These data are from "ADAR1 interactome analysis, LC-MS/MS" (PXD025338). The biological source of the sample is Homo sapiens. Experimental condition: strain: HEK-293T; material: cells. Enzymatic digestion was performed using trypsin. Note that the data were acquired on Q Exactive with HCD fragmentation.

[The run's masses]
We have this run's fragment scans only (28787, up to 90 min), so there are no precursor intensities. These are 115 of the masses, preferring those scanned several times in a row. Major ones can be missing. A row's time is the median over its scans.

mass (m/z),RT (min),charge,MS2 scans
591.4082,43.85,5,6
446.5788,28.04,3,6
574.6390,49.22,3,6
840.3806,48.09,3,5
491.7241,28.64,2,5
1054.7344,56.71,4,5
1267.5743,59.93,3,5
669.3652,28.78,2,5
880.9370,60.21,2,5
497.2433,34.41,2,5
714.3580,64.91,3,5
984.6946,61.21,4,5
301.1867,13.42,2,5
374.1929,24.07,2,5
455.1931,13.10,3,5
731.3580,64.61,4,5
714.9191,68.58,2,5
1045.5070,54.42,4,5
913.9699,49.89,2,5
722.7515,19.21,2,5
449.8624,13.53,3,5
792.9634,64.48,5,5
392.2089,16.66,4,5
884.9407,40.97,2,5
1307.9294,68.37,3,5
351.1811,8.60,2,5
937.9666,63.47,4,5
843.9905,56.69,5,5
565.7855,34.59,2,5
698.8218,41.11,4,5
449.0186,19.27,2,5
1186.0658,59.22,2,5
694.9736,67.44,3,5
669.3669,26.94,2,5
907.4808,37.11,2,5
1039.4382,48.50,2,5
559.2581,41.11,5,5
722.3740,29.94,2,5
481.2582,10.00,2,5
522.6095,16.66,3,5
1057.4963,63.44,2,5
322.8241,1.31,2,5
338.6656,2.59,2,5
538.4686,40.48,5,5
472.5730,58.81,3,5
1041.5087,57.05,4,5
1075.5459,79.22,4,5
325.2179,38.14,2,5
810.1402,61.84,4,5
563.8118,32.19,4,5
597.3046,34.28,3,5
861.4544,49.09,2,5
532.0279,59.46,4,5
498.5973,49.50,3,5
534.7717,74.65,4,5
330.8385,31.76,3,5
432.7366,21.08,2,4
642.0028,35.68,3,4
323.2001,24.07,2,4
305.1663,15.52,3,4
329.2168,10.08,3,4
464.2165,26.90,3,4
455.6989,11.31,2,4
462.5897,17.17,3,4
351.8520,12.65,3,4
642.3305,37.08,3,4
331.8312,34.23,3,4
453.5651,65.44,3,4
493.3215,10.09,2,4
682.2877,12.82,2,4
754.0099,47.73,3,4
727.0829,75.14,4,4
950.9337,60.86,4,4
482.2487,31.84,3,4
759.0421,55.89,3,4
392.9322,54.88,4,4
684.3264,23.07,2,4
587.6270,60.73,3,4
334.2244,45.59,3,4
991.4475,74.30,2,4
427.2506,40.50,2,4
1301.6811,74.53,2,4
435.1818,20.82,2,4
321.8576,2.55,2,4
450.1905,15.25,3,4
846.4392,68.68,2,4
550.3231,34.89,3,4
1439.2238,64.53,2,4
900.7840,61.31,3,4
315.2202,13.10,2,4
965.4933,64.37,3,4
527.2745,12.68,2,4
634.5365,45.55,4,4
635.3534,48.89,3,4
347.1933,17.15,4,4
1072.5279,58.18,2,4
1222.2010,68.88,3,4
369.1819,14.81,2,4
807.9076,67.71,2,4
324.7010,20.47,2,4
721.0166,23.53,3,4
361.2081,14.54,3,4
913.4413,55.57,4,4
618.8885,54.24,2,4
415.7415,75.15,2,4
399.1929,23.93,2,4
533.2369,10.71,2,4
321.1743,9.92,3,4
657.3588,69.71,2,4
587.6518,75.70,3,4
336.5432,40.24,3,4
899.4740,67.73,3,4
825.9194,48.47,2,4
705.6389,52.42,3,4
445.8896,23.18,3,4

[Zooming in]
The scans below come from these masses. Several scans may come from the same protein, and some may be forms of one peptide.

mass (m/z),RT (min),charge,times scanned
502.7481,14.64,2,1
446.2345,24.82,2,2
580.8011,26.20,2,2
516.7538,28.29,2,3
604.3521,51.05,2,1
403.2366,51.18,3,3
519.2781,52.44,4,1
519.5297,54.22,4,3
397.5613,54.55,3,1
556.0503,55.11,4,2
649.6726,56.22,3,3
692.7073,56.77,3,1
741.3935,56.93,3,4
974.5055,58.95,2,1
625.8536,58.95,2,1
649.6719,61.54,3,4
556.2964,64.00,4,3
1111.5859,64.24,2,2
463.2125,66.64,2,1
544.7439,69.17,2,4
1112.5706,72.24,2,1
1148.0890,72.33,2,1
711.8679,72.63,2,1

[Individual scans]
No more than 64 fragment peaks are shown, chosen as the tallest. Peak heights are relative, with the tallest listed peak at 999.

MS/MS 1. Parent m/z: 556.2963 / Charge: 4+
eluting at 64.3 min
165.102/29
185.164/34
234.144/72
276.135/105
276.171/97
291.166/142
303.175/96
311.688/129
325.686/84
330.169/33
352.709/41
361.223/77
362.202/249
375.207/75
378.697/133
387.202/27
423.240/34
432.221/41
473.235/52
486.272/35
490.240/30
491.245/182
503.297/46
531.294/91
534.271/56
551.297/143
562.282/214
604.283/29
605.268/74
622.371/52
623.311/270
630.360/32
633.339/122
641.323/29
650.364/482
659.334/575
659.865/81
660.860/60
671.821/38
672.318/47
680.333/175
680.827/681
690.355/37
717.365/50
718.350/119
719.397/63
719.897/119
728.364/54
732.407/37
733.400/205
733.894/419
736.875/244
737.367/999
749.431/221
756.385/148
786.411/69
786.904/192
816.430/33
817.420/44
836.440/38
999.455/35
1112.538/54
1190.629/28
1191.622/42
Potential peptides:
1. FKFQVVIN[+0.9840]GREFPPAEAGSK 0.95
Labelled peaks: 234.144 is y2 | 276.135 is FQ internal | 276.171 is b2 | 291.166 is y3 | 325.686 is b5++ | 330.169 is y7++ | 362.202 is y4 | 378.697 is y8++ | 423.240 is b3 | 473.235 is y5-H2O | 490.240 is GREF internal | 491.245 is y5 | 503.297 is KFQV internal | 534.271 is b4-NH3 | 551.297 is b4 | 562.282 is y6 | 622.371 is a5 | 623.311 is y12++ | 633.339 is b5-NH3 | 641.323 is y7-H2O | 650.364 is b5 | 659.334 is y7 | 671.821 is y13-H2O++ | 672.318 is y13-NH3++ | 680.827 is y13++ | 728.364 is y14-H2O++ | 732.407 is b6-NH3 | 733.894 is b12++ | 737.367 is y14++ | 749.431 is b6 | 756.385 is y8 | 786.904 is y15++ | 836.440 is y16++

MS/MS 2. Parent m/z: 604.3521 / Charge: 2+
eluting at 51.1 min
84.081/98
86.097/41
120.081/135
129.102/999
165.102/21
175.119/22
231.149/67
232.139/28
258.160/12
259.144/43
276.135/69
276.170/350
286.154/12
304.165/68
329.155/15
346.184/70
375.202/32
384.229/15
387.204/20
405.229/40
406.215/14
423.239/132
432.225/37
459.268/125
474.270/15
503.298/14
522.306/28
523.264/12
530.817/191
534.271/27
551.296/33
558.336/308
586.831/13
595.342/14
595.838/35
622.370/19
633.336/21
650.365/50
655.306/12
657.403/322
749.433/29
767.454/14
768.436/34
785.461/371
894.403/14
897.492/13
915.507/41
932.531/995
Relative to scan 1, the neutral mass is about 1014.47 Da lighter. Shared peaks include scan 1's b2, b3, b4, b5 and b6.
Potential peptides:
1. FKFQVVINGR 0.99
Labelled peaks: 84.081 is imm K-NH3 | 86.097 is imm L/I | 120.081 is imm F | 175.119 is y1 | 232.139 is y2 | 258.160 is b2-H2O | 259.144 is b2-NH3 | 276.135 is FQ internal | 276.170 is b2 | 329.155 is y3-NH3 | 346.184 is y3 | 375.202 is FQV internal | 405.229 is b3-H2O | 406.215 is b3-NH3 | 423.239 is b3 | 459.268 is y4 | 474.270 is FQVV internal | 503.298 is KFQV internal | 522.306 is y9-NH3++ | 530.817 is y9++ | 534.271 is b4-NH3 | 551.296 is b4 | 558.336 is y5 | 595.342 is parent-H2O++ | 595.838 is parent-NH3++ | 622.370 is a5 | 633.336 is b5-NH3 | 650.365 is b5 | 657.403 is y6 | 749.433 is b6 | 768.436 is y7-NH3 | 785.461 is y7 | 915.507 is y8-NH3 | 932.531 is y8

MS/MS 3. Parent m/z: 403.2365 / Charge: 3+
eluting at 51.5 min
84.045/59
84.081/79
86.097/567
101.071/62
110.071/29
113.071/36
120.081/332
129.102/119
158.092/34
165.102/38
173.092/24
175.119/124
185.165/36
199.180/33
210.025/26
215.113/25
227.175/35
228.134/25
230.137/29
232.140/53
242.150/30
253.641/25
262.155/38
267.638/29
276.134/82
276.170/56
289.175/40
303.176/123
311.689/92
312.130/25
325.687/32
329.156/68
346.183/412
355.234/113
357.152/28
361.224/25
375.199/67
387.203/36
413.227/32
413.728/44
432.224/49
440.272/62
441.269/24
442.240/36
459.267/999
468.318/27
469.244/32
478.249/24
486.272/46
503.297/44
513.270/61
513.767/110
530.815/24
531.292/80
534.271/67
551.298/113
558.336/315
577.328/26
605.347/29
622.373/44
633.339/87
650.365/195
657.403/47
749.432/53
The same neutral mass as scan 2, in a different charge state and at about the same time. Recurring here: that scan's b6, y1, y2, y3, y4, y5, y6 and y9++.
Potential peptides:
1. FKFQVVINGR 0.99
Labelled peaks: 84.045 is imm Q-NH3 | 84.081 is imm K-NH3 | 86.097 is imm L/I | 101.071 is imm Q | 120.081 is imm F | 158.092 is y1-NH3 | 175.119 is y1 | 215.113 is y2-NH3 | 228.134 is QV internal | 230.137 is y4++ | 232.140 is y2 | 267.638 is b4-NH3++ | 276.134 is FQ internal | 276.170 is b2 | 325.687 is b5++ | 329.156 is y3-NH3 | 346.183 is y3 | 375.199 is FQV internal | 442.240 is y4-NH3 | 459.267 is y4 | 503.297 is KFQV internal | 530.815 is y9++ | 534.271 is b4-NH3 | 551.298 is b4 | 558.336 is y5 | 622.373 is a5 | 633.339 is b5-NH3 | 650.365 is b5 | 657.403 is y6 | 749.432 is b6

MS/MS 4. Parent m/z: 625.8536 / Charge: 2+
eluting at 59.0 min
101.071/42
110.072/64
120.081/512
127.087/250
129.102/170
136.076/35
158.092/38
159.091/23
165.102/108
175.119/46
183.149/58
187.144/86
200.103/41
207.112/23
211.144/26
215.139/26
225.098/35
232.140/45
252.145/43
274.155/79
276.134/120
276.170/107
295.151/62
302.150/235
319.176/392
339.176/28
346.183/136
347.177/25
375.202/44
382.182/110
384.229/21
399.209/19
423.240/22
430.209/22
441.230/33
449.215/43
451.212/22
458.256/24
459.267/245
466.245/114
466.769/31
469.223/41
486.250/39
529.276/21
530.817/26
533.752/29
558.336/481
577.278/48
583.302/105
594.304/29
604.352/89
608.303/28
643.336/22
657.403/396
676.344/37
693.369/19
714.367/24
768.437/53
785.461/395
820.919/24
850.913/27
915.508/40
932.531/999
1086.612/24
Compared with scan 2, the neutral mass is about 43.00 Da heavier. Shared peaks include scan 2's y1, y2, y3, y4, y5, y6, y7 and y8. Shifted by that mass: that scan's b2 to 319.176, b3 to 466.245, b4 to 594.304, b5 to 693.369.
Potential peptides:
1. FK[+43.0058]FQVVINGR 0.75
2. [+43.0058]-FKFQVVINGR 0.15
These differ only in where the modification sits.
Labelled peaks, taking the likeliest candidate: 101.071 is imm Q | 120.081 is imm F | 158.092 is y1-NH3 | 175.119 is y1 | 232.140 is y2 | 276.134 is FQ internal | 302.150 is b2-NH3 | 319.176 is b2 | 346.183 is y3 | 375.202 is FQV internal | 449.215 is b3-NH3 | 458.256 is y8-NH3++ | 459.267 is y4 | 466.245 is b3 | 466.769 is y8++ | 558.336 is y5 | 577.278 is b4-NH3 | 594.304 is b4 | 657.403 is y6 | 676.344 is b5-NH3 | 693.369 is b5 | 768.437 is y7-NH3 | 785.461 is y7 | 915.508 is y8-NH3 | 932.531 is y8 | 1086.612 is y9-NH3

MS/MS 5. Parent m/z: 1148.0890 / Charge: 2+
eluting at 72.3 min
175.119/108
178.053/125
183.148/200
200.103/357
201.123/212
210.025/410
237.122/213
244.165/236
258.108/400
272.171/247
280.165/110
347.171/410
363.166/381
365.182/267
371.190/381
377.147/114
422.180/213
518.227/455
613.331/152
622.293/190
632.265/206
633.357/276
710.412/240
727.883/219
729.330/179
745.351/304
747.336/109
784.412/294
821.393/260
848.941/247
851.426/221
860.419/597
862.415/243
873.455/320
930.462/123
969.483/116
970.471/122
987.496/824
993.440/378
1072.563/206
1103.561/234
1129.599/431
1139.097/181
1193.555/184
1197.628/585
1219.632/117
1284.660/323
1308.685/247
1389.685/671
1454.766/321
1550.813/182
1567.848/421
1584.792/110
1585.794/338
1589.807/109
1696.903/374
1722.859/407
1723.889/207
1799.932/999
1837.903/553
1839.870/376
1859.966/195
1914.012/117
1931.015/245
Potential peptides:
1. LTEC[+57.0215]QLKNPISGLLEYAQFA 0.99
Labelled peaks: 237.122 is y2 | 347.171 is y3-H2O | 363.166 is YAQ internal | 365.182 is y3 | 632.265 is b5 | 727.883 is b13++ | 745.351 is b6 | 848.941 is b15++ | 873.455 is b7 | 969.483 is b8-H2O | 970.471 is b8-NH3 | 987.496 is b8 | 1103.561 is b19++ | 1139.097 is parent-H2O++ | 1197.628 is b10 | 1284.660 is b11 | 1308.685 is y12 | 1454.766 is b13 | 1550.813 is y14 | 1567.848 is b14 | 1696.903 is b15 | 1859.966 is b16 | 1931.015 is b17

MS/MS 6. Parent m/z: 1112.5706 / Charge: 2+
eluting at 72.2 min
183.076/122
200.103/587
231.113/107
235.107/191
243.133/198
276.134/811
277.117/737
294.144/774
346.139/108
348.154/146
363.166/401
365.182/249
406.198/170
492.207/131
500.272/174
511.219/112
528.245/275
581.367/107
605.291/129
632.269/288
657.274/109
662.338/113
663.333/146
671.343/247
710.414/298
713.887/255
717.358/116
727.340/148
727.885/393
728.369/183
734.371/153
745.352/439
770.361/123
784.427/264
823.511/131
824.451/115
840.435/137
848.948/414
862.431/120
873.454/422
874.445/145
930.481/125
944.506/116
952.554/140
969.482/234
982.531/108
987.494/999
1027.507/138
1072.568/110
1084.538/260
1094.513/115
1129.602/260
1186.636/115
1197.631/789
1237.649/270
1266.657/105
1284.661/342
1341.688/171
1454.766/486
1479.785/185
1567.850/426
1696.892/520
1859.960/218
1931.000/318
Against scan 5, this peptide measures about 71.04 Da lighter. Recurring here: that scan's b11, b13, b13++, b14, b15, b15++, b16 and b17. Moved by the same mass: that scan's y3 to 294.144 (y2 here), y12 to 1237.649 (y11 here), y14 to 1479.785 (y13 here).
Potential peptides:
1. LTEC[+57.0215]QLKNPISGLLEYAQF 0.99
Labelled peaks: 200.103 is AQ internal | 235.107 is YA internal | 243.133 is LE internal | 276.134 is y2-H2O | 277.117 is y2-NH3 | 294.144 is y2 | 348.154 is y3-NH3 | 363.166 is YAQ internal | 365.182 is y3 | 406.198 is LEY internal | 492.207 is EYAQ internal | 511.219 is y4-NH3 | 528.245 is y4 | 581.367 is PISGLL internal | 632.269 is b5 | 662.338 is b12-H2O++ | 671.343 is b12++ | 717.358 is a6 | 727.340 is b6-H2O | 727.885 is b13++ | 745.352 is b6 | 770.361 is y6 | 784.427 is b14++ | 840.435 is b15-NH3++ | 848.948 is b15++ | 873.454 is b7 | 930.481 is b16++ | 969.482 is b8-H2O | 987.494 is b8 | 1027.507 is y9 | 1084.538 is b9 | 1197.631 is b10 | 1237.649 is y11 | 1266.657 is b11-H2O | 1284.661 is b11 | 1341.688 is b12 | 1454.766 is b13 | 1479.785 is y13 | 1567.850 is b14 | 1696.892 is b15 | 1859.960 is b16 | 1931.000 is b17

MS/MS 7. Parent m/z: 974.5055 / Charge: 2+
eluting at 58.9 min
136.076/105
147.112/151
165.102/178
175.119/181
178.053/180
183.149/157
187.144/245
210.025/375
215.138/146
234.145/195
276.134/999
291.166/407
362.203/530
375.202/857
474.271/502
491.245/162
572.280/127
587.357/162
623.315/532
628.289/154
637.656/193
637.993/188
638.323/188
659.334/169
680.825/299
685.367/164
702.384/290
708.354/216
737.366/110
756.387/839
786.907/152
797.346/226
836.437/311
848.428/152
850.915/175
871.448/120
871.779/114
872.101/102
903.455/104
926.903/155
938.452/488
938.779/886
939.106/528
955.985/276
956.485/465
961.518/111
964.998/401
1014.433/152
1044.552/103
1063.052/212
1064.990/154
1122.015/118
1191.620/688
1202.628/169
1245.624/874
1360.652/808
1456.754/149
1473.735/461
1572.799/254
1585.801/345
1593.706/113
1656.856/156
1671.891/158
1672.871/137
Potential peptides:
1. FQVVIN[+0.9840]GREFPPAEAGSK selected as M+1 0.90
Labelled peaks: 147.112 is y1 | 234.145 is y2 | 276.134 is b2 | 291.166 is y3 | 362.203 is y4 | 375.202 is b3 | 474.271 is b4 | 491.245 is y5 | 587.357 is b5 | 623.315 is y12++ | 659.334 is y7 | 680.825 is y13++ | 702.384 is b6 | 737.366 is y14++ | 756.387 is y8 | 786.907 is y15++ | 836.437 is y16++ | 848.428 is b16-H2O++ | 903.455 is y9 | 964.998 is parent-H2O++ | 1044.552 is b9 | 1191.620 is b10 | 1245.624 is y12 | 1360.652 is y13 | 1456.754 is b13 | 1473.735 is y14 | 1572.799 is y15 | 1585.801 is b14 | 1656.856 is b15 | 1671.891 is y16

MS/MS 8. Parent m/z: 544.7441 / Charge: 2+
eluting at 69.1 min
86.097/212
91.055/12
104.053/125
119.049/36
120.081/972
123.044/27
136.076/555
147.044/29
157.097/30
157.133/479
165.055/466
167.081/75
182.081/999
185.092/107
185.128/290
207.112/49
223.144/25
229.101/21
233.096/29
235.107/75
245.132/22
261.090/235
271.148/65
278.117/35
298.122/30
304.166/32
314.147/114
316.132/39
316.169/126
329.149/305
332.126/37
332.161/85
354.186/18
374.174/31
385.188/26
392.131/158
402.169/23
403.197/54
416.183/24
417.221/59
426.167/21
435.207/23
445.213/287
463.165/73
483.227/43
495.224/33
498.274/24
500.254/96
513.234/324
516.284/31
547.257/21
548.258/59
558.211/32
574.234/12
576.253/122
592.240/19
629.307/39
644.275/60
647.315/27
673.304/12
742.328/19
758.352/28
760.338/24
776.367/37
Potential peptides:
1. AIMEMPSFY 0.99
Labelled peaks: 86.097 is imm L/I | 104.053 is imm M | 120.081 is imm F | 136.076 is imm Y | 157.097 is PS-CO internal | 157.133 is a2 | 167.081 is PS-H2O internal | 182.081 is y1 | 185.092 is PS internal | 185.128 is b2 | 207.112 is SF-CO internal | 229.101 is MP internal | 233.096 is ME-CO internal | 235.107 is SF internal | 245.132 is IM internal | 261.090 is ME internal | 298.122 is MPS-H2O internal | 314.147 is PSF-H2O internal | 316.132 is MPS internal | 316.169 is b3 | 329.149 is y2 | 332.161 is PSF internal | 374.174 is IME internal | 392.131 is MEM internal | 416.183 is y3 | 445.213 is b4 | 495.224 is y4-H2O | 513.234 is y4 | 548.258 is a5 | 576.253 is b5 | 644.275 is y5 | 673.304 is b6 | 742.328 is b7-H2O | 760.338 is b7

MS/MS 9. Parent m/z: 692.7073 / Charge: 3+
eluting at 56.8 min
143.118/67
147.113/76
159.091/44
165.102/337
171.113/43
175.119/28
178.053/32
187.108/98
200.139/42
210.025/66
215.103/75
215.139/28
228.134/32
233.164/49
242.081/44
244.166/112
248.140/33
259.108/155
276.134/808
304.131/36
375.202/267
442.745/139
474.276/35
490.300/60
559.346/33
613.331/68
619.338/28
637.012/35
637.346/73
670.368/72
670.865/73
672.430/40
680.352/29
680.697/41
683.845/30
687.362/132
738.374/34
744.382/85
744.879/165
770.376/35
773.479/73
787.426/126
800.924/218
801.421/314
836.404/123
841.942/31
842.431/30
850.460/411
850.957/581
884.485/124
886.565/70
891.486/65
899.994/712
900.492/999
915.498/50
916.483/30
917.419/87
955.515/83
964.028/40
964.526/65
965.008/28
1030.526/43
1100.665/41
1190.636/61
Potential peptides:
1. FQVVINGREFPPAEAGSKK selected as M+2 0.95
Labelled peaks: 147.113 is y1 | 200.139 is QV-CO internal | 228.134 is QV internal | 248.140 is a2 | 259.108 is b2-NH3 | 276.134 is b2 | 375.202 is b3 | 442.745 is y9++ | 474.276 is b4 | 490.300 is y5 | 619.338 is y6 | 687.362 is y13++ | 744.382 is y14++ | 744.879 is y14++ isotope | 787.426 is y8 | 800.924 is y15++ | 801.421 is y15++ isotope | 841.942 is y16-NH3++ | 850.460 is y16++ | 850.957 is y16++ isotope | 884.485 is y9 | 891.486 is y17-NH3++ | 899.994 is y17++ | 900.492 is y17++ isotope | 964.028 is y18++ | 964.526 is y18++ isotope | 1190.636 is b10

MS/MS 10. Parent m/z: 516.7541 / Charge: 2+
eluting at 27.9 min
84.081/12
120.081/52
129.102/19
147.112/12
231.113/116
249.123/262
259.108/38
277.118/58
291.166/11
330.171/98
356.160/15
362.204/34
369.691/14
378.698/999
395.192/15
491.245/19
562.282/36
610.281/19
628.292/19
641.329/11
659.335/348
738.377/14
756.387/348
Relative to scan 1, this peptide measures about 1189.66 Da lighter. The peaks in common include that scan's y3, y4, y5, y6, y7, y7++, y8 and y8++.
Potential peptides:
1. EFPPAEAGSK 0.99
Labelled peaks: 84.081 is imm K-NH3 | 120.081 is imm F | 129.102 is y1-H2O | 147.112 is y1 | 249.123 is a2 | 259.108 is b2-H2O | 277.118 is b2 | 291.166 is y3 | 330.171 is y7++ | 356.160 is b3-H2O | 362.204 is y4 | 369.691 is y8-H2O++ | 378.698 is y8++ | 395.192 is PPAE internal | 491.245 is y5 | 562.282 is y6 | 641.329 is y7-H2O | 659.335 is y7 | 738.377 is y8-H2O | 756.387 is y8

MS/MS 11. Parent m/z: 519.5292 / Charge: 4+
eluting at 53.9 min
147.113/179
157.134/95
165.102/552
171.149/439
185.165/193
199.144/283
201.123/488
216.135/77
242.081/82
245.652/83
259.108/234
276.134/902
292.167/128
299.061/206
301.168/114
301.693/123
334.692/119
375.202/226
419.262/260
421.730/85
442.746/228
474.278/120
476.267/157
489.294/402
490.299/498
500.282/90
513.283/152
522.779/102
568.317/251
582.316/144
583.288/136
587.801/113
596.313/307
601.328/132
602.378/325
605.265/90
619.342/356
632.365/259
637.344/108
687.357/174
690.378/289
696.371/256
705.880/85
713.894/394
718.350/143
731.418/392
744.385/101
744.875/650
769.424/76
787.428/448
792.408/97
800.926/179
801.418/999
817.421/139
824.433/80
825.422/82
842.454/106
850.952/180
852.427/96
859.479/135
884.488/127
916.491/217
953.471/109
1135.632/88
Potential peptides:
1. FQVVIN[+0.9840]GREFPPAEAGSKK 0.98
Labelled peaks: 147.113 is y1 | 171.149 is VV-CO internal | 199.144 is VV internal | 216.135 is SK internal | 245.652 is y5++ | 259.108 is b2-NH3 | 276.134 is b2 | 301.168 is y6-H2O++ | 375.202 is b3 | 419.262 is y4 | 442.746 is y9++ | 490.299 is y5 | 522.779 is b9++ | 587.801 is b10-NH3++ | 596.313 is b10++ | 601.328 is y6-H2O | 619.342 is y6 | 687.357 is y13++ | 690.378 is y7 | 744.875 is y14++ | 769.424 is y8-H2O | 787.428 is y8 | 792.408 is y15-H2O++ | 801.418 is y15++ | 850.952 is y16++ | 884.488 is y9

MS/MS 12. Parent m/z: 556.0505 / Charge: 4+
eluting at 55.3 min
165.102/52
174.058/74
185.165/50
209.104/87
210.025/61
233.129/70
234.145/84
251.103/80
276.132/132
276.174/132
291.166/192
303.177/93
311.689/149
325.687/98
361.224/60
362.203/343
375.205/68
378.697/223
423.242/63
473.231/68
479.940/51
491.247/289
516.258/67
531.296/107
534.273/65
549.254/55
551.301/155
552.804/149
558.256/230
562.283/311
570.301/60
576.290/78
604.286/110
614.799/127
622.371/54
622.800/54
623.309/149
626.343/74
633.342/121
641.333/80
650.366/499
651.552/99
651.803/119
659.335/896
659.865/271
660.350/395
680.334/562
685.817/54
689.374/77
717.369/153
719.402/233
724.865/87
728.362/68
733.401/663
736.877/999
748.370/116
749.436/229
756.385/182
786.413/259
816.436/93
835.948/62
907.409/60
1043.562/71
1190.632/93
Compared with scan 1, this peptide measures about 0.98 Da lighter. Recurring here: scan 1's y3, y4, y5, y6, y7, y8, y8++ and y12++. Moved by the same mass, divided by the ion's charge: that scan's b12++ to 733.401, y13++ to 680.334, y14++ to 736.877, y15++ to 786.413, y16++ to 835.948.
Potential peptides:
1. FKFQVVINGREFPPAEAGSK 0.99
Labelled peaks: 234.145 is y2 | 276.132 is FQ internal | 276.174 is b2 | 291.166 is y3 | 325.687 is b5++ | 362.203 is y4 | 375.205 is FQV internal | 378.697 is y8++ | 423.242 is b3 | 473.231 is y5-H2O | 491.247 is y5 | 534.273 is b4-NH3 | 551.301 is b4 | 562.283 is y6 | 614.799 is y12-NH3++ | 622.371 is a5 | 623.309 is y12++ | 633.342 is b5-NH3 | 641.333 is y7-H2O | 650.366 is b5 | 659.335 is y7 | 659.865 is b11++ | 680.334 is y13++ | 728.362 is y14-NH3++ | 733.401 is b12++ | 736.877 is y14++ | 749.436 is b6 | 756.385 is y8 | 786.413 is y15++ | 835.948 is y16++

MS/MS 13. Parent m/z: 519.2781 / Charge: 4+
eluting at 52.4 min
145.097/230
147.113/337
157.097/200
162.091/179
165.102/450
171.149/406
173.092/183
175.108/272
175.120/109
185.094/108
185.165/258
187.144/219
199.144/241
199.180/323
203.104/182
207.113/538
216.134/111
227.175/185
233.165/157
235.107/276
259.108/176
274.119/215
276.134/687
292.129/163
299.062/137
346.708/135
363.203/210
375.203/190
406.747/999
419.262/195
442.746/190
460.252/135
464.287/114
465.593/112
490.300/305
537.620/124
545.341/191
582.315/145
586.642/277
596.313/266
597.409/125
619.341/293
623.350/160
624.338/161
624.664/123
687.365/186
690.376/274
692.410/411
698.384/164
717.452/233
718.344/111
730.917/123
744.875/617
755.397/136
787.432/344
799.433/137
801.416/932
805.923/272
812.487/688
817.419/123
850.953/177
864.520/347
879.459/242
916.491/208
Relative to scan 11, this peptide measures about 1.00 Da lighter. Recurring here: scan 11's y1, y4, y5, y6, y7, y8, y9++ and y13++.
Potential peptides:
1. FQVVINGREFPPAEAGSKK 0.90
Labelled peaks: 147.113 is y1 | 259.108 is b2-NH3 | 276.134 is b2 | 375.203 is b3 | 419.262 is y4 | 442.746 is y9++ | 490.300 is y5 | 619.341 is y6 | 687.365 is y13++ | 690.376 is y7 | 787.432 is y8

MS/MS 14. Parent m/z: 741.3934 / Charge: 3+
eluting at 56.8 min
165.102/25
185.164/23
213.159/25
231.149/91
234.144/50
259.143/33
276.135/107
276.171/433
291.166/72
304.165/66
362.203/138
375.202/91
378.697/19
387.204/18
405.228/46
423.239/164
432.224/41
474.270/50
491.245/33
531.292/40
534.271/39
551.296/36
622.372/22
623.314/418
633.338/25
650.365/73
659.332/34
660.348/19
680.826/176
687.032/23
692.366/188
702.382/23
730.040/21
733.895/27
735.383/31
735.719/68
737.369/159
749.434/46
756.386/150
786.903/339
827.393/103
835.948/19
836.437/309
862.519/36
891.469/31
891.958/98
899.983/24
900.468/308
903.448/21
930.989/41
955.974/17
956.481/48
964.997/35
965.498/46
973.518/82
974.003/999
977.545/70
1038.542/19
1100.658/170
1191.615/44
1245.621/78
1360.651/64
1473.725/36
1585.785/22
Same neutral mass as scan 1, in a different charge state, but 8 min earlier. Recurring here: scan 1's y7, y8, y8++, y12++, y13++, y14++, y15++ and y16++.
Potential peptides:
1. FKFQVVIN[+0.9840]GREFPPAEAGSK 0.99
Labelled peaks: 185.164 is VI-CO internal | 213.159 is VI internal | 234.144 is y2 | 259.143 is b2-NH3 | 276.135 is FQ internal | 276.171 is b2 | 291.166 is y3 | 362.203 is y4 | 375.202 is FQV internal | 378.697 is y8++ | 405.228 is b3-H2O | 423.239 is b3 | 474.270 is FQVV internal | 491.245 is y5 | 534.271 is b4-NH3 | 551.296 is b4 | 622.372 is a5 | 623.314 is y12++ | 633.338 is b5-NH3 | 650.365 is b5 | 659.332 is y7 | 680.826 is y13++ | 692.366 is y19+++ | 733.895 is b12++ | 735.383 is parent-H2O+++ | 735.719 is parent-NH3+++ | 737.369 is y14++ | 749.434 is b6 | 756.386 is y8 | 786.903 is y15++ | 836.437 is y16++ | 862.519 is b7 | 891.469 is y17-H2O++ | 891.958 is y17-NH3++ | 900.468 is y17++ | 903.448 is y9 | 930.989 is b16++ | 964.997 is y18-H2O++ | 965.498 is y18-H2O++ isotope | 974.003 is y18++ | 977.545 is b8 | 1245.621 is y12 | 1360.651 is y13 | 1473.725 is y14

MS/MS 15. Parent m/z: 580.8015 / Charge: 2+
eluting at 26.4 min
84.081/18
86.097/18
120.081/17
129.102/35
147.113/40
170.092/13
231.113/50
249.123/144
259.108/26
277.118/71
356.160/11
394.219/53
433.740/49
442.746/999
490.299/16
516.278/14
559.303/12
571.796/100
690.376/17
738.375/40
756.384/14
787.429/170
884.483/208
Compared with scan 10, this peptide measures about 128.09 Da heavier. Shared peaks include that scan's b2 and y1. Shifted by that mass, divided by the ion's charge: that scan's y4 to 490.299 (y5 here), y6 to 690.376 (y7 here), y7 to 787.429 (y8 here), y7++ to 394.219 (y8++ here), y8 to 884.483 (y9 here).
Potential peptides:
1. EFPPAEAGSKK 0.99
Labelled peaks: 84.081 is imm K-NH3 | 120.081 is imm F | 129.102 is y1-H2O | 147.113 is y1 | 249.123 is a2 | 259.108 is b2-H2O | 277.118 is b2 | 356.160 is b3-H2O | 394.219 is y8++ | 433.740 is y9-H2O++ | 442.746 is y9++ | 490.299 is y5 | 516.278 is y10++ | 571.796 is parent-H2O++ | 690.376 is y7 | 787.429 is y8 | 884.483 is y9

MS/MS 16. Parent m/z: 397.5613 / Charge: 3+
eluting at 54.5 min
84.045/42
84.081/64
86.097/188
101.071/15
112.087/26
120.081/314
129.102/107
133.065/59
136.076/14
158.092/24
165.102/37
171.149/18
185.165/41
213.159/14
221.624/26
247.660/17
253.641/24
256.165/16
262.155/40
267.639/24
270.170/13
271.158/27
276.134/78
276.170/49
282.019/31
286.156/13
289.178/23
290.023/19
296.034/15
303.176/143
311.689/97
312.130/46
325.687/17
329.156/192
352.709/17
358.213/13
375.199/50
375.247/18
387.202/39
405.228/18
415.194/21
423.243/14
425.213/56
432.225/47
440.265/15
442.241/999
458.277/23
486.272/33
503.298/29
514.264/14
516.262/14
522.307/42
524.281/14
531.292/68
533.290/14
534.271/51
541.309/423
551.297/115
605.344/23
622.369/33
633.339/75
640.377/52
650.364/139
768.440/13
Against scan 3, this peptide measures about 17.03 Da lighter. The peaks in common include that scan's b2, b4, b5 and b5++. Moved by the same mass, divided by the ion's charge: that scan's y3 to 329.156, y4 to 442.241, y4++ to 221.624, y5 to 541.309, y6 to 640.377.
Potential peptides:
1. FKFQVVIN[-17.0265]GR 0.70
Labelled peaks: 84.045 is imm Q-NH3 | 84.081 is imm K-NH3 | 86.097 is imm L/I | 101.071 is imm Q | 112.087 is imm R-NH3 | 120.081 is imm F | 158.092 is y1-NH3 | 185.165 is VI-CO internal | 213.159 is VI internal | 221.624 is y4++ | 267.639 is b4-NH3++ | 271.158 is y5++ | 276.134 is FQ internal | 276.170 is b2 | 312.130 is y3-NH3 | 325.687 is b5++ | 329.156 is y3 | 405.228 is b3-H2O | 423.243 is b3 | 425.213 is y4-NH3 | 442.241 is y4 | 503.298 is KFQV internal | 522.307 is y9++ | 524.281 is y5-NH3 | 533.290 is b4-H2O | 534.271 is b4-NH3 | 541.309 is y5 | 551.297 is b4 | 622.369 is a5 | 633.339 is b5-NH3 | 640.377 is y6 | 650.364 is b5 | 768.440 is y7

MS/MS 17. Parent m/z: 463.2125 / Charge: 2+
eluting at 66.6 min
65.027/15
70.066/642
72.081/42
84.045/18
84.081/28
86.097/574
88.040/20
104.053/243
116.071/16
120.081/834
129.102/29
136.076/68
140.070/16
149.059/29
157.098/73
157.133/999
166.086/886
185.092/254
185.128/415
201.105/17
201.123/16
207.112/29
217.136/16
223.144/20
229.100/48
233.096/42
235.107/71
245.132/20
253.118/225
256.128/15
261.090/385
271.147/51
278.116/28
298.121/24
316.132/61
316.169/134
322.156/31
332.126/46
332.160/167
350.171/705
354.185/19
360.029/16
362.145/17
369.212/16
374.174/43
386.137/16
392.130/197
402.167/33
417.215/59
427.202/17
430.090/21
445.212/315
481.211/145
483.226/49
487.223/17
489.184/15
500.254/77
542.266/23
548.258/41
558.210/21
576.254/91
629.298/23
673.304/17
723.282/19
Compared with scan 8, the neutral mass is about 163.06 Da lighter. Shared peaks include that scan's b2, b3, b4, b5 and b6. Moved by the same mass: that scan's y2 to 166.086 (y1 here), y3 to 253.118 (y2 here), y4 to 350.171 (y3 here), y5 to 481.211 (y4 here).
Potential peptides:
1. AIMEMPSF 0.99
Labelled peaks: 70.066 is imm P | 84.045 is imm E-H2O | 86.097 is imm L/I | 104.053 is imm M | 120.081 is imm F | 157.098 is PS-CO internal | 157.133 is a2 | 166.086 is y1 | 185.092 is PS internal | 185.128 is b2 | 201.105 is MP-CO internal | 217.136 is IM-CO internal | 229.100 is MP internal | 233.096 is ME-CO internal | 235.107 is y2-H2O | 245.132 is IM internal | 253.118 is y2 | 261.090 is ME internal | 298.121 is MPS-H2O internal | 316.132 is MPS internal | 316.169 is b3 | 332.160 is y3-H2O | 350.171 is y3 | 374.174 is IME internal | 392.130 is MEM internal | 417.215 is a4 | 427.202 is b4-H2O | 445.212 is b4 | 481.211 is y4 | 489.184 is MEMP internal | 548.258 is a5 | 576.254 is b5 | 673.304 is b6 | 723.282 is y6-H2O

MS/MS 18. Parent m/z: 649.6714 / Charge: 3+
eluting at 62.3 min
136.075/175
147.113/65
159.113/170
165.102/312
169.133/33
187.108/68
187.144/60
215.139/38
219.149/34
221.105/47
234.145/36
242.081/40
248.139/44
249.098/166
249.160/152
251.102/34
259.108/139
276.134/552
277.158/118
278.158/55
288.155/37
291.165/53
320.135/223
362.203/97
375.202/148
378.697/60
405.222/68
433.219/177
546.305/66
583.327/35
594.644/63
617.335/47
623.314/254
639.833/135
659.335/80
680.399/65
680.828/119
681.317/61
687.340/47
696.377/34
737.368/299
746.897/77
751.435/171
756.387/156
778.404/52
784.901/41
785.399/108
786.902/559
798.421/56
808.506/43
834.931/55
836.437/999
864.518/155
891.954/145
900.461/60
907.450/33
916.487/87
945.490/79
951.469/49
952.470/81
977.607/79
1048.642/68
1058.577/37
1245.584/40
Against scan 11, this peptide measures about 128.10 Da lighter. The peaks in common include that scan's b2, b3 and y1. Shifted by that mass, divided by the ion's charge: that scan's y4 to 291.165 (y3 here), y5 to 362.203 (y4 here), y8 to 659.335 (y7 here), y9 to 756.387 (y8 here), y9++ to 378.697 (y8++ here).
Potential peptides:
1. FQVVIN[+0.9840]GREFPPAEAGSK 0.98
Labelled peaks: 147.113 is y1 | 234.145 is y2 | 248.139 is a2 | 259.108 is b2-NH3 | 276.134 is b2 | 291.165 is y3 | 362.203 is y4 | 375.202 is b3 | 378.697 is y8++ | 433.219 is REF internal | 623.314 is y12++ | 659.335 is y7 | 680.828 is y13++ | 737.368 is y14++ | 756.387 is y8 | 786.902 is y15++ | 836.437 is y16++ | 900.461 is y17++

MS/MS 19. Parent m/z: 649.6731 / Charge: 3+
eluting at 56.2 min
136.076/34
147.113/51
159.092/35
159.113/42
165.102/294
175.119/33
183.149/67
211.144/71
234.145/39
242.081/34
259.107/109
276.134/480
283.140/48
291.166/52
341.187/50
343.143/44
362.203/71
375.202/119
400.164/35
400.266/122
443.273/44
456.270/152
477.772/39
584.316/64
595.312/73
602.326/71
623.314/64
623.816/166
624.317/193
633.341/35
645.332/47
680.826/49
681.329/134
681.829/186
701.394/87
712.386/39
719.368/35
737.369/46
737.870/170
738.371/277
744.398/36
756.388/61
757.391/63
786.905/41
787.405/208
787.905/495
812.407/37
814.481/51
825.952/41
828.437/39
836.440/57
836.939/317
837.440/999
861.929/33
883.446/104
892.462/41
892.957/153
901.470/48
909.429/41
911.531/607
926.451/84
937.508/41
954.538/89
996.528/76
Same precursor as scan 18, but 6 min earlier. Recurring here: scan 18's y3, y4, y8, y12++, y13++, y14++, y15++ and y16++.
Potential peptides:
1. FQVVIN[+0.9840]GREFPPAEAGSK 0.90
Labelled peaks: 147.113 is y1 | 234.145 is y2 | 259.107 is b2-NH3 | 276.134 is b2 | 291.166 is y3 | 362.203 is y4 | 375.202 is b3 | 623.314 is y12++ | 680.826 is y13++ | 737.369 is y14++ | 738.371 is y8-H2O | 756.388 is y8 | 786.905 is y15++ | 836.440 is y16++

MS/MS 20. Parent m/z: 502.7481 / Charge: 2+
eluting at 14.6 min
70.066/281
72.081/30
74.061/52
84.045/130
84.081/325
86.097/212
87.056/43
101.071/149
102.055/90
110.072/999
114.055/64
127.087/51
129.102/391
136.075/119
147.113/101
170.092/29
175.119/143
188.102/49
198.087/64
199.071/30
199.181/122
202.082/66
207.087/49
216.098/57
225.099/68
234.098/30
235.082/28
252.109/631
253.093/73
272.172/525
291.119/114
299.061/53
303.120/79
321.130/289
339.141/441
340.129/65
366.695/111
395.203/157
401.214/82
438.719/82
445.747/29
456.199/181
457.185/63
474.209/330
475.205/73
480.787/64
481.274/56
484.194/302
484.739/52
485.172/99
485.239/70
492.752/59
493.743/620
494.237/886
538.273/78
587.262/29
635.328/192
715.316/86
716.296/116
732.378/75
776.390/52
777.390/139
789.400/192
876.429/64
Potential peptides:
1. QSGPPHEPR 0.99
Labelled peaks: 70.066 is imm P | 84.045 is imm E-H2O | 101.071 is a1 | 102.055 is imm E | 110.072 is imm H | 175.119 is y1 | 188.102 is a2 | 198.087 is b2-H2O | 199.071 is b2-NH3 | 216.098 is b2 | 272.172 is y2 | 366.695 is y6++ | 395.203 is y7++ | 401.214 is y3 | 438.719 is y8++ | 493.743 is parent-H2O++ | 494.237 is parent-NH3++ | 538.273 is y4 | 587.262 is b6-NH3 | 635.328 is y5 | 715.316 is b7-H2O | 716.296 is b7-NH3 | 732.378 is y6 | 789.400 is y7 | 876.429 is y8

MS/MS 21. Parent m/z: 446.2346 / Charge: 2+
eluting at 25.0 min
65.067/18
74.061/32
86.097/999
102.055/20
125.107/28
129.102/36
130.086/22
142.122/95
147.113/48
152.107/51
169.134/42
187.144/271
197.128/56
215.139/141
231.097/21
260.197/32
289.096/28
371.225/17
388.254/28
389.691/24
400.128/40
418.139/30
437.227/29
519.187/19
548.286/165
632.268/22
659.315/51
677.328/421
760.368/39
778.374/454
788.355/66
Potential peptides:
1. LTEC[+57.0215]QLK 0.99
Labelled peaks: 74.061 is imm T | 86.097 is imm L/I | 102.055 is imm E | 129.102 is y1-H2O | 130.086 is y1-NH3 | 147.113 is y1 | 187.144 is a2 | 197.128 is b2-H2O | 215.139 is b2 | 231.097 is TE internal | 260.197 is y2 | 289.096 is C[+57.0215]Q internal | 371.225 is y3-NH3 | 388.254 is y3 | 389.691 is y6++ | 400.128 is EC[+57.0215]Q-H2O internal | 418.139 is EC[+57.0215]Q internal | 437.227 is parent-H2O++ | 519.187 is TEC[+57.0215]Q internal | 548.286 is y4 | 632.268 is b5 | 659.315 is y5-H2O | 677.328 is y5 | 760.368 is y6-H2O | 778.374 is y6

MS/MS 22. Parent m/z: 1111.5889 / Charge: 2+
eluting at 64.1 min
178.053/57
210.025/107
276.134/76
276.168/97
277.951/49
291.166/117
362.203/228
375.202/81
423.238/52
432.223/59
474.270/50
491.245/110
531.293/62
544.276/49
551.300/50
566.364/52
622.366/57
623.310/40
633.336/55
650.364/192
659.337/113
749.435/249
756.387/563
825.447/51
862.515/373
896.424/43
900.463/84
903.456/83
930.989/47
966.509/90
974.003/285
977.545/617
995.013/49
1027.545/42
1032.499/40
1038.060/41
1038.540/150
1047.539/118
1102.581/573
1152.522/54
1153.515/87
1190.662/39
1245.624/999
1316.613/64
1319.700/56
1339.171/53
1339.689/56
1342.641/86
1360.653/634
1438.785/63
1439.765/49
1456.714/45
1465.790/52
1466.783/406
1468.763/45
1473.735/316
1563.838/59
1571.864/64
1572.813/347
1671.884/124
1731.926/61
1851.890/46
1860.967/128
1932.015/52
Same neutral mass as scan 14, at another charge, but 7 min later. The peaks in common include scan 14's y8, y9, y12, y12++, y13, y14, y17++ and y18++.
Potential peptides:
1. FKFQVVIN[+0.9840]GREFPPAEAGSK 0.99
Labelled peaks: 276.134 is FQ internal | 276.168 is b2 | 291.166 is y3 | 362.203 is y4 | 375.202 is FQV internal | 423.238 is b3 | 474.270 is FQVV internal | 491.245 is y5 | 544.276 is y6-H2O | 551.300 is b4 | 623.310 is y12++ | 633.336 is b5-NH3 | 650.364 is b5 | 659.337 is y7 | 749.435 is b6 | 756.387 is y8 | 862.515 is b7 | 900.463 is y17++ | 903.456 is y9 | 930.989 is b16++ | 966.509 is b17++ | 974.003 is y18++ | 977.545 is b8 | 995.013 is b18++ | 1032.499 is y10 | 1038.060 is y19++ | 1038.540 is b19++ | 1102.581 is parent-H2O++ | 1190.662 is b10 | 1245.624 is y12 | 1319.700 is b11 | 1342.641 is y13-H2O | 1360.653 is y13 | 1438.785 is a12 | 1456.714 is y14-NH3 | 1466.783 is b12 | 1473.735 is y14 | 1563.838 is b13 | 1572.813 is y15 | 1671.884 is y16 | 1731.926 is b15 | 1860.967 is b16 | 1932.015 is b17

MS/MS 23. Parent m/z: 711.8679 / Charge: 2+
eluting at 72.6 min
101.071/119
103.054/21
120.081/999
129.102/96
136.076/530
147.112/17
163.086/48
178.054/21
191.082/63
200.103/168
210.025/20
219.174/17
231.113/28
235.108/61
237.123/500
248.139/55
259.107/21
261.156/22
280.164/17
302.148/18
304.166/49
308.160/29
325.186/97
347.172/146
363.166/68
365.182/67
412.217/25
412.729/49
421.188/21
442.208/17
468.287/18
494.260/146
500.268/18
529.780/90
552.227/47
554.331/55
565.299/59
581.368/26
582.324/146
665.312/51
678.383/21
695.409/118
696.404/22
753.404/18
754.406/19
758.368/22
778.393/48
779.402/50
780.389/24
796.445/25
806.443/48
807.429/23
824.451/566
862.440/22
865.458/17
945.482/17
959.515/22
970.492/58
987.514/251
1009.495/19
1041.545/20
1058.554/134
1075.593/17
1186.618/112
Relative to scan 5, this peptide measures about 872.44 Da lighter. The peaks in common include scan 5's y2 and y3. Moved by the same mass: that scan's b10 to 325.186 (b3 here), b11 to 412.217 (b4 here), b13 to 582.324 (b6 here), b14 to 695.409 (b7 here), b15 to 824.451 (b8 here).
Potential peptides:
1. NPISGLLEYAQFA 0.99
Labelled peaks: 101.071 is imm Q | 120.081 is imm F | 136.076 is imm Y | 200.103 is AQ internal | 235.108 is YA internal | 237.123 is y2 | 308.160 is b3-NH3 | 325.186 is b3 | 347.172 is y3-H2O | 363.166 is YAQ internal | 365.182 is y3 | 412.217 is b4 | 554.331 is a6 | 565.299 is b6-NH3 | 581.368 is PISGLL internal | 582.324 is b6 | 678.383 is b7-NH3 | 695.409 is b7 | 806.443 is b8-H2O | 807.429 is b8-NH3 | 824.451 is b8 | 959.515 is a9 | 970.492 is b9-NH3 | 987.514 is b9 | 1058.554 is b10 | 1186.618 is b11

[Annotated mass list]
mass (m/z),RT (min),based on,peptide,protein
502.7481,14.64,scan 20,QSGPPHEPR,ADAR
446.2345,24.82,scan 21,LTEC[+57.0215]QLK,ADAR
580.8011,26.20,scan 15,EFPPAEAGSKK,ADAR
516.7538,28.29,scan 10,EFPPAEAGSK,ADAR
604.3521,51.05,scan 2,FKFQVVINGR,ADAR
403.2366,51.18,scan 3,FKFQVVINGR,ADAR
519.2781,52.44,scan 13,FQVVINGREFPPAEAGSKK,ADAR
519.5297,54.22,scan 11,FQVVIN[+0.9840]GREFPPAEAGSKK,ADAR
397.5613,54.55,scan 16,FKFQVVIN[-17.0265]GR (uncertain),"ADAR, if the peptide is right"
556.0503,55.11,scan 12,FKFQVVINGREFPPAEAGSK,ADAR
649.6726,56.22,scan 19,FQVVIN[+0.9840]GREFPPAEAGSK,ADAR
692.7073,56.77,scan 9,FQVVINGREFPPAEAGSKK selected as M+2,ADAR
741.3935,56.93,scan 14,FKFQVVIN[+0.9840]GREFPPAEAGSK,ADAR
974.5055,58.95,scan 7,FQVVIN[+0.9840]GREFPPAEAGSK selected as M+1,ADAR
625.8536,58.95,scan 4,FK[+43.0058]FQVVINGR (site uncertain),ADAR
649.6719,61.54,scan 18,FQVVIN[+0.9840]GREFPPAEAGSK,ADAR
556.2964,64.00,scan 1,FKFQVVIN[+0.9840]GREFPPAEAGSK,ADAR
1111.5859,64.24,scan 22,FKFQVVIN[+0.9840]GREFPPAEAGSK,ADAR
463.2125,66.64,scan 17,AIMEMPSF,ADAR
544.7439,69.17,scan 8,AIMEMPSFY,ADAR
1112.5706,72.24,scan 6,LTEC[+57.0215]QLKNPISGLLEYAQF,ADAR
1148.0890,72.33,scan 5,LTEC[+57.0215]QLKNPISGLLEYAQFA,ADAR
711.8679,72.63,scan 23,NPISGLLEYAQFA,ADAR

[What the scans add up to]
- Scans 1, 2, 3, 4, 5, 6, 7, 8, 9, 10, 11, 12, 13, 14, 15, 17, 18, 19, 20, 21, 22 and 23: 13 peptides of Double-stranded RNA-specific adenosine deaminase (ADAR, P55265). These scans cover residues 475-483, 496-515 and 526-555 of its 1226 residues. Scan 16 may belong here too.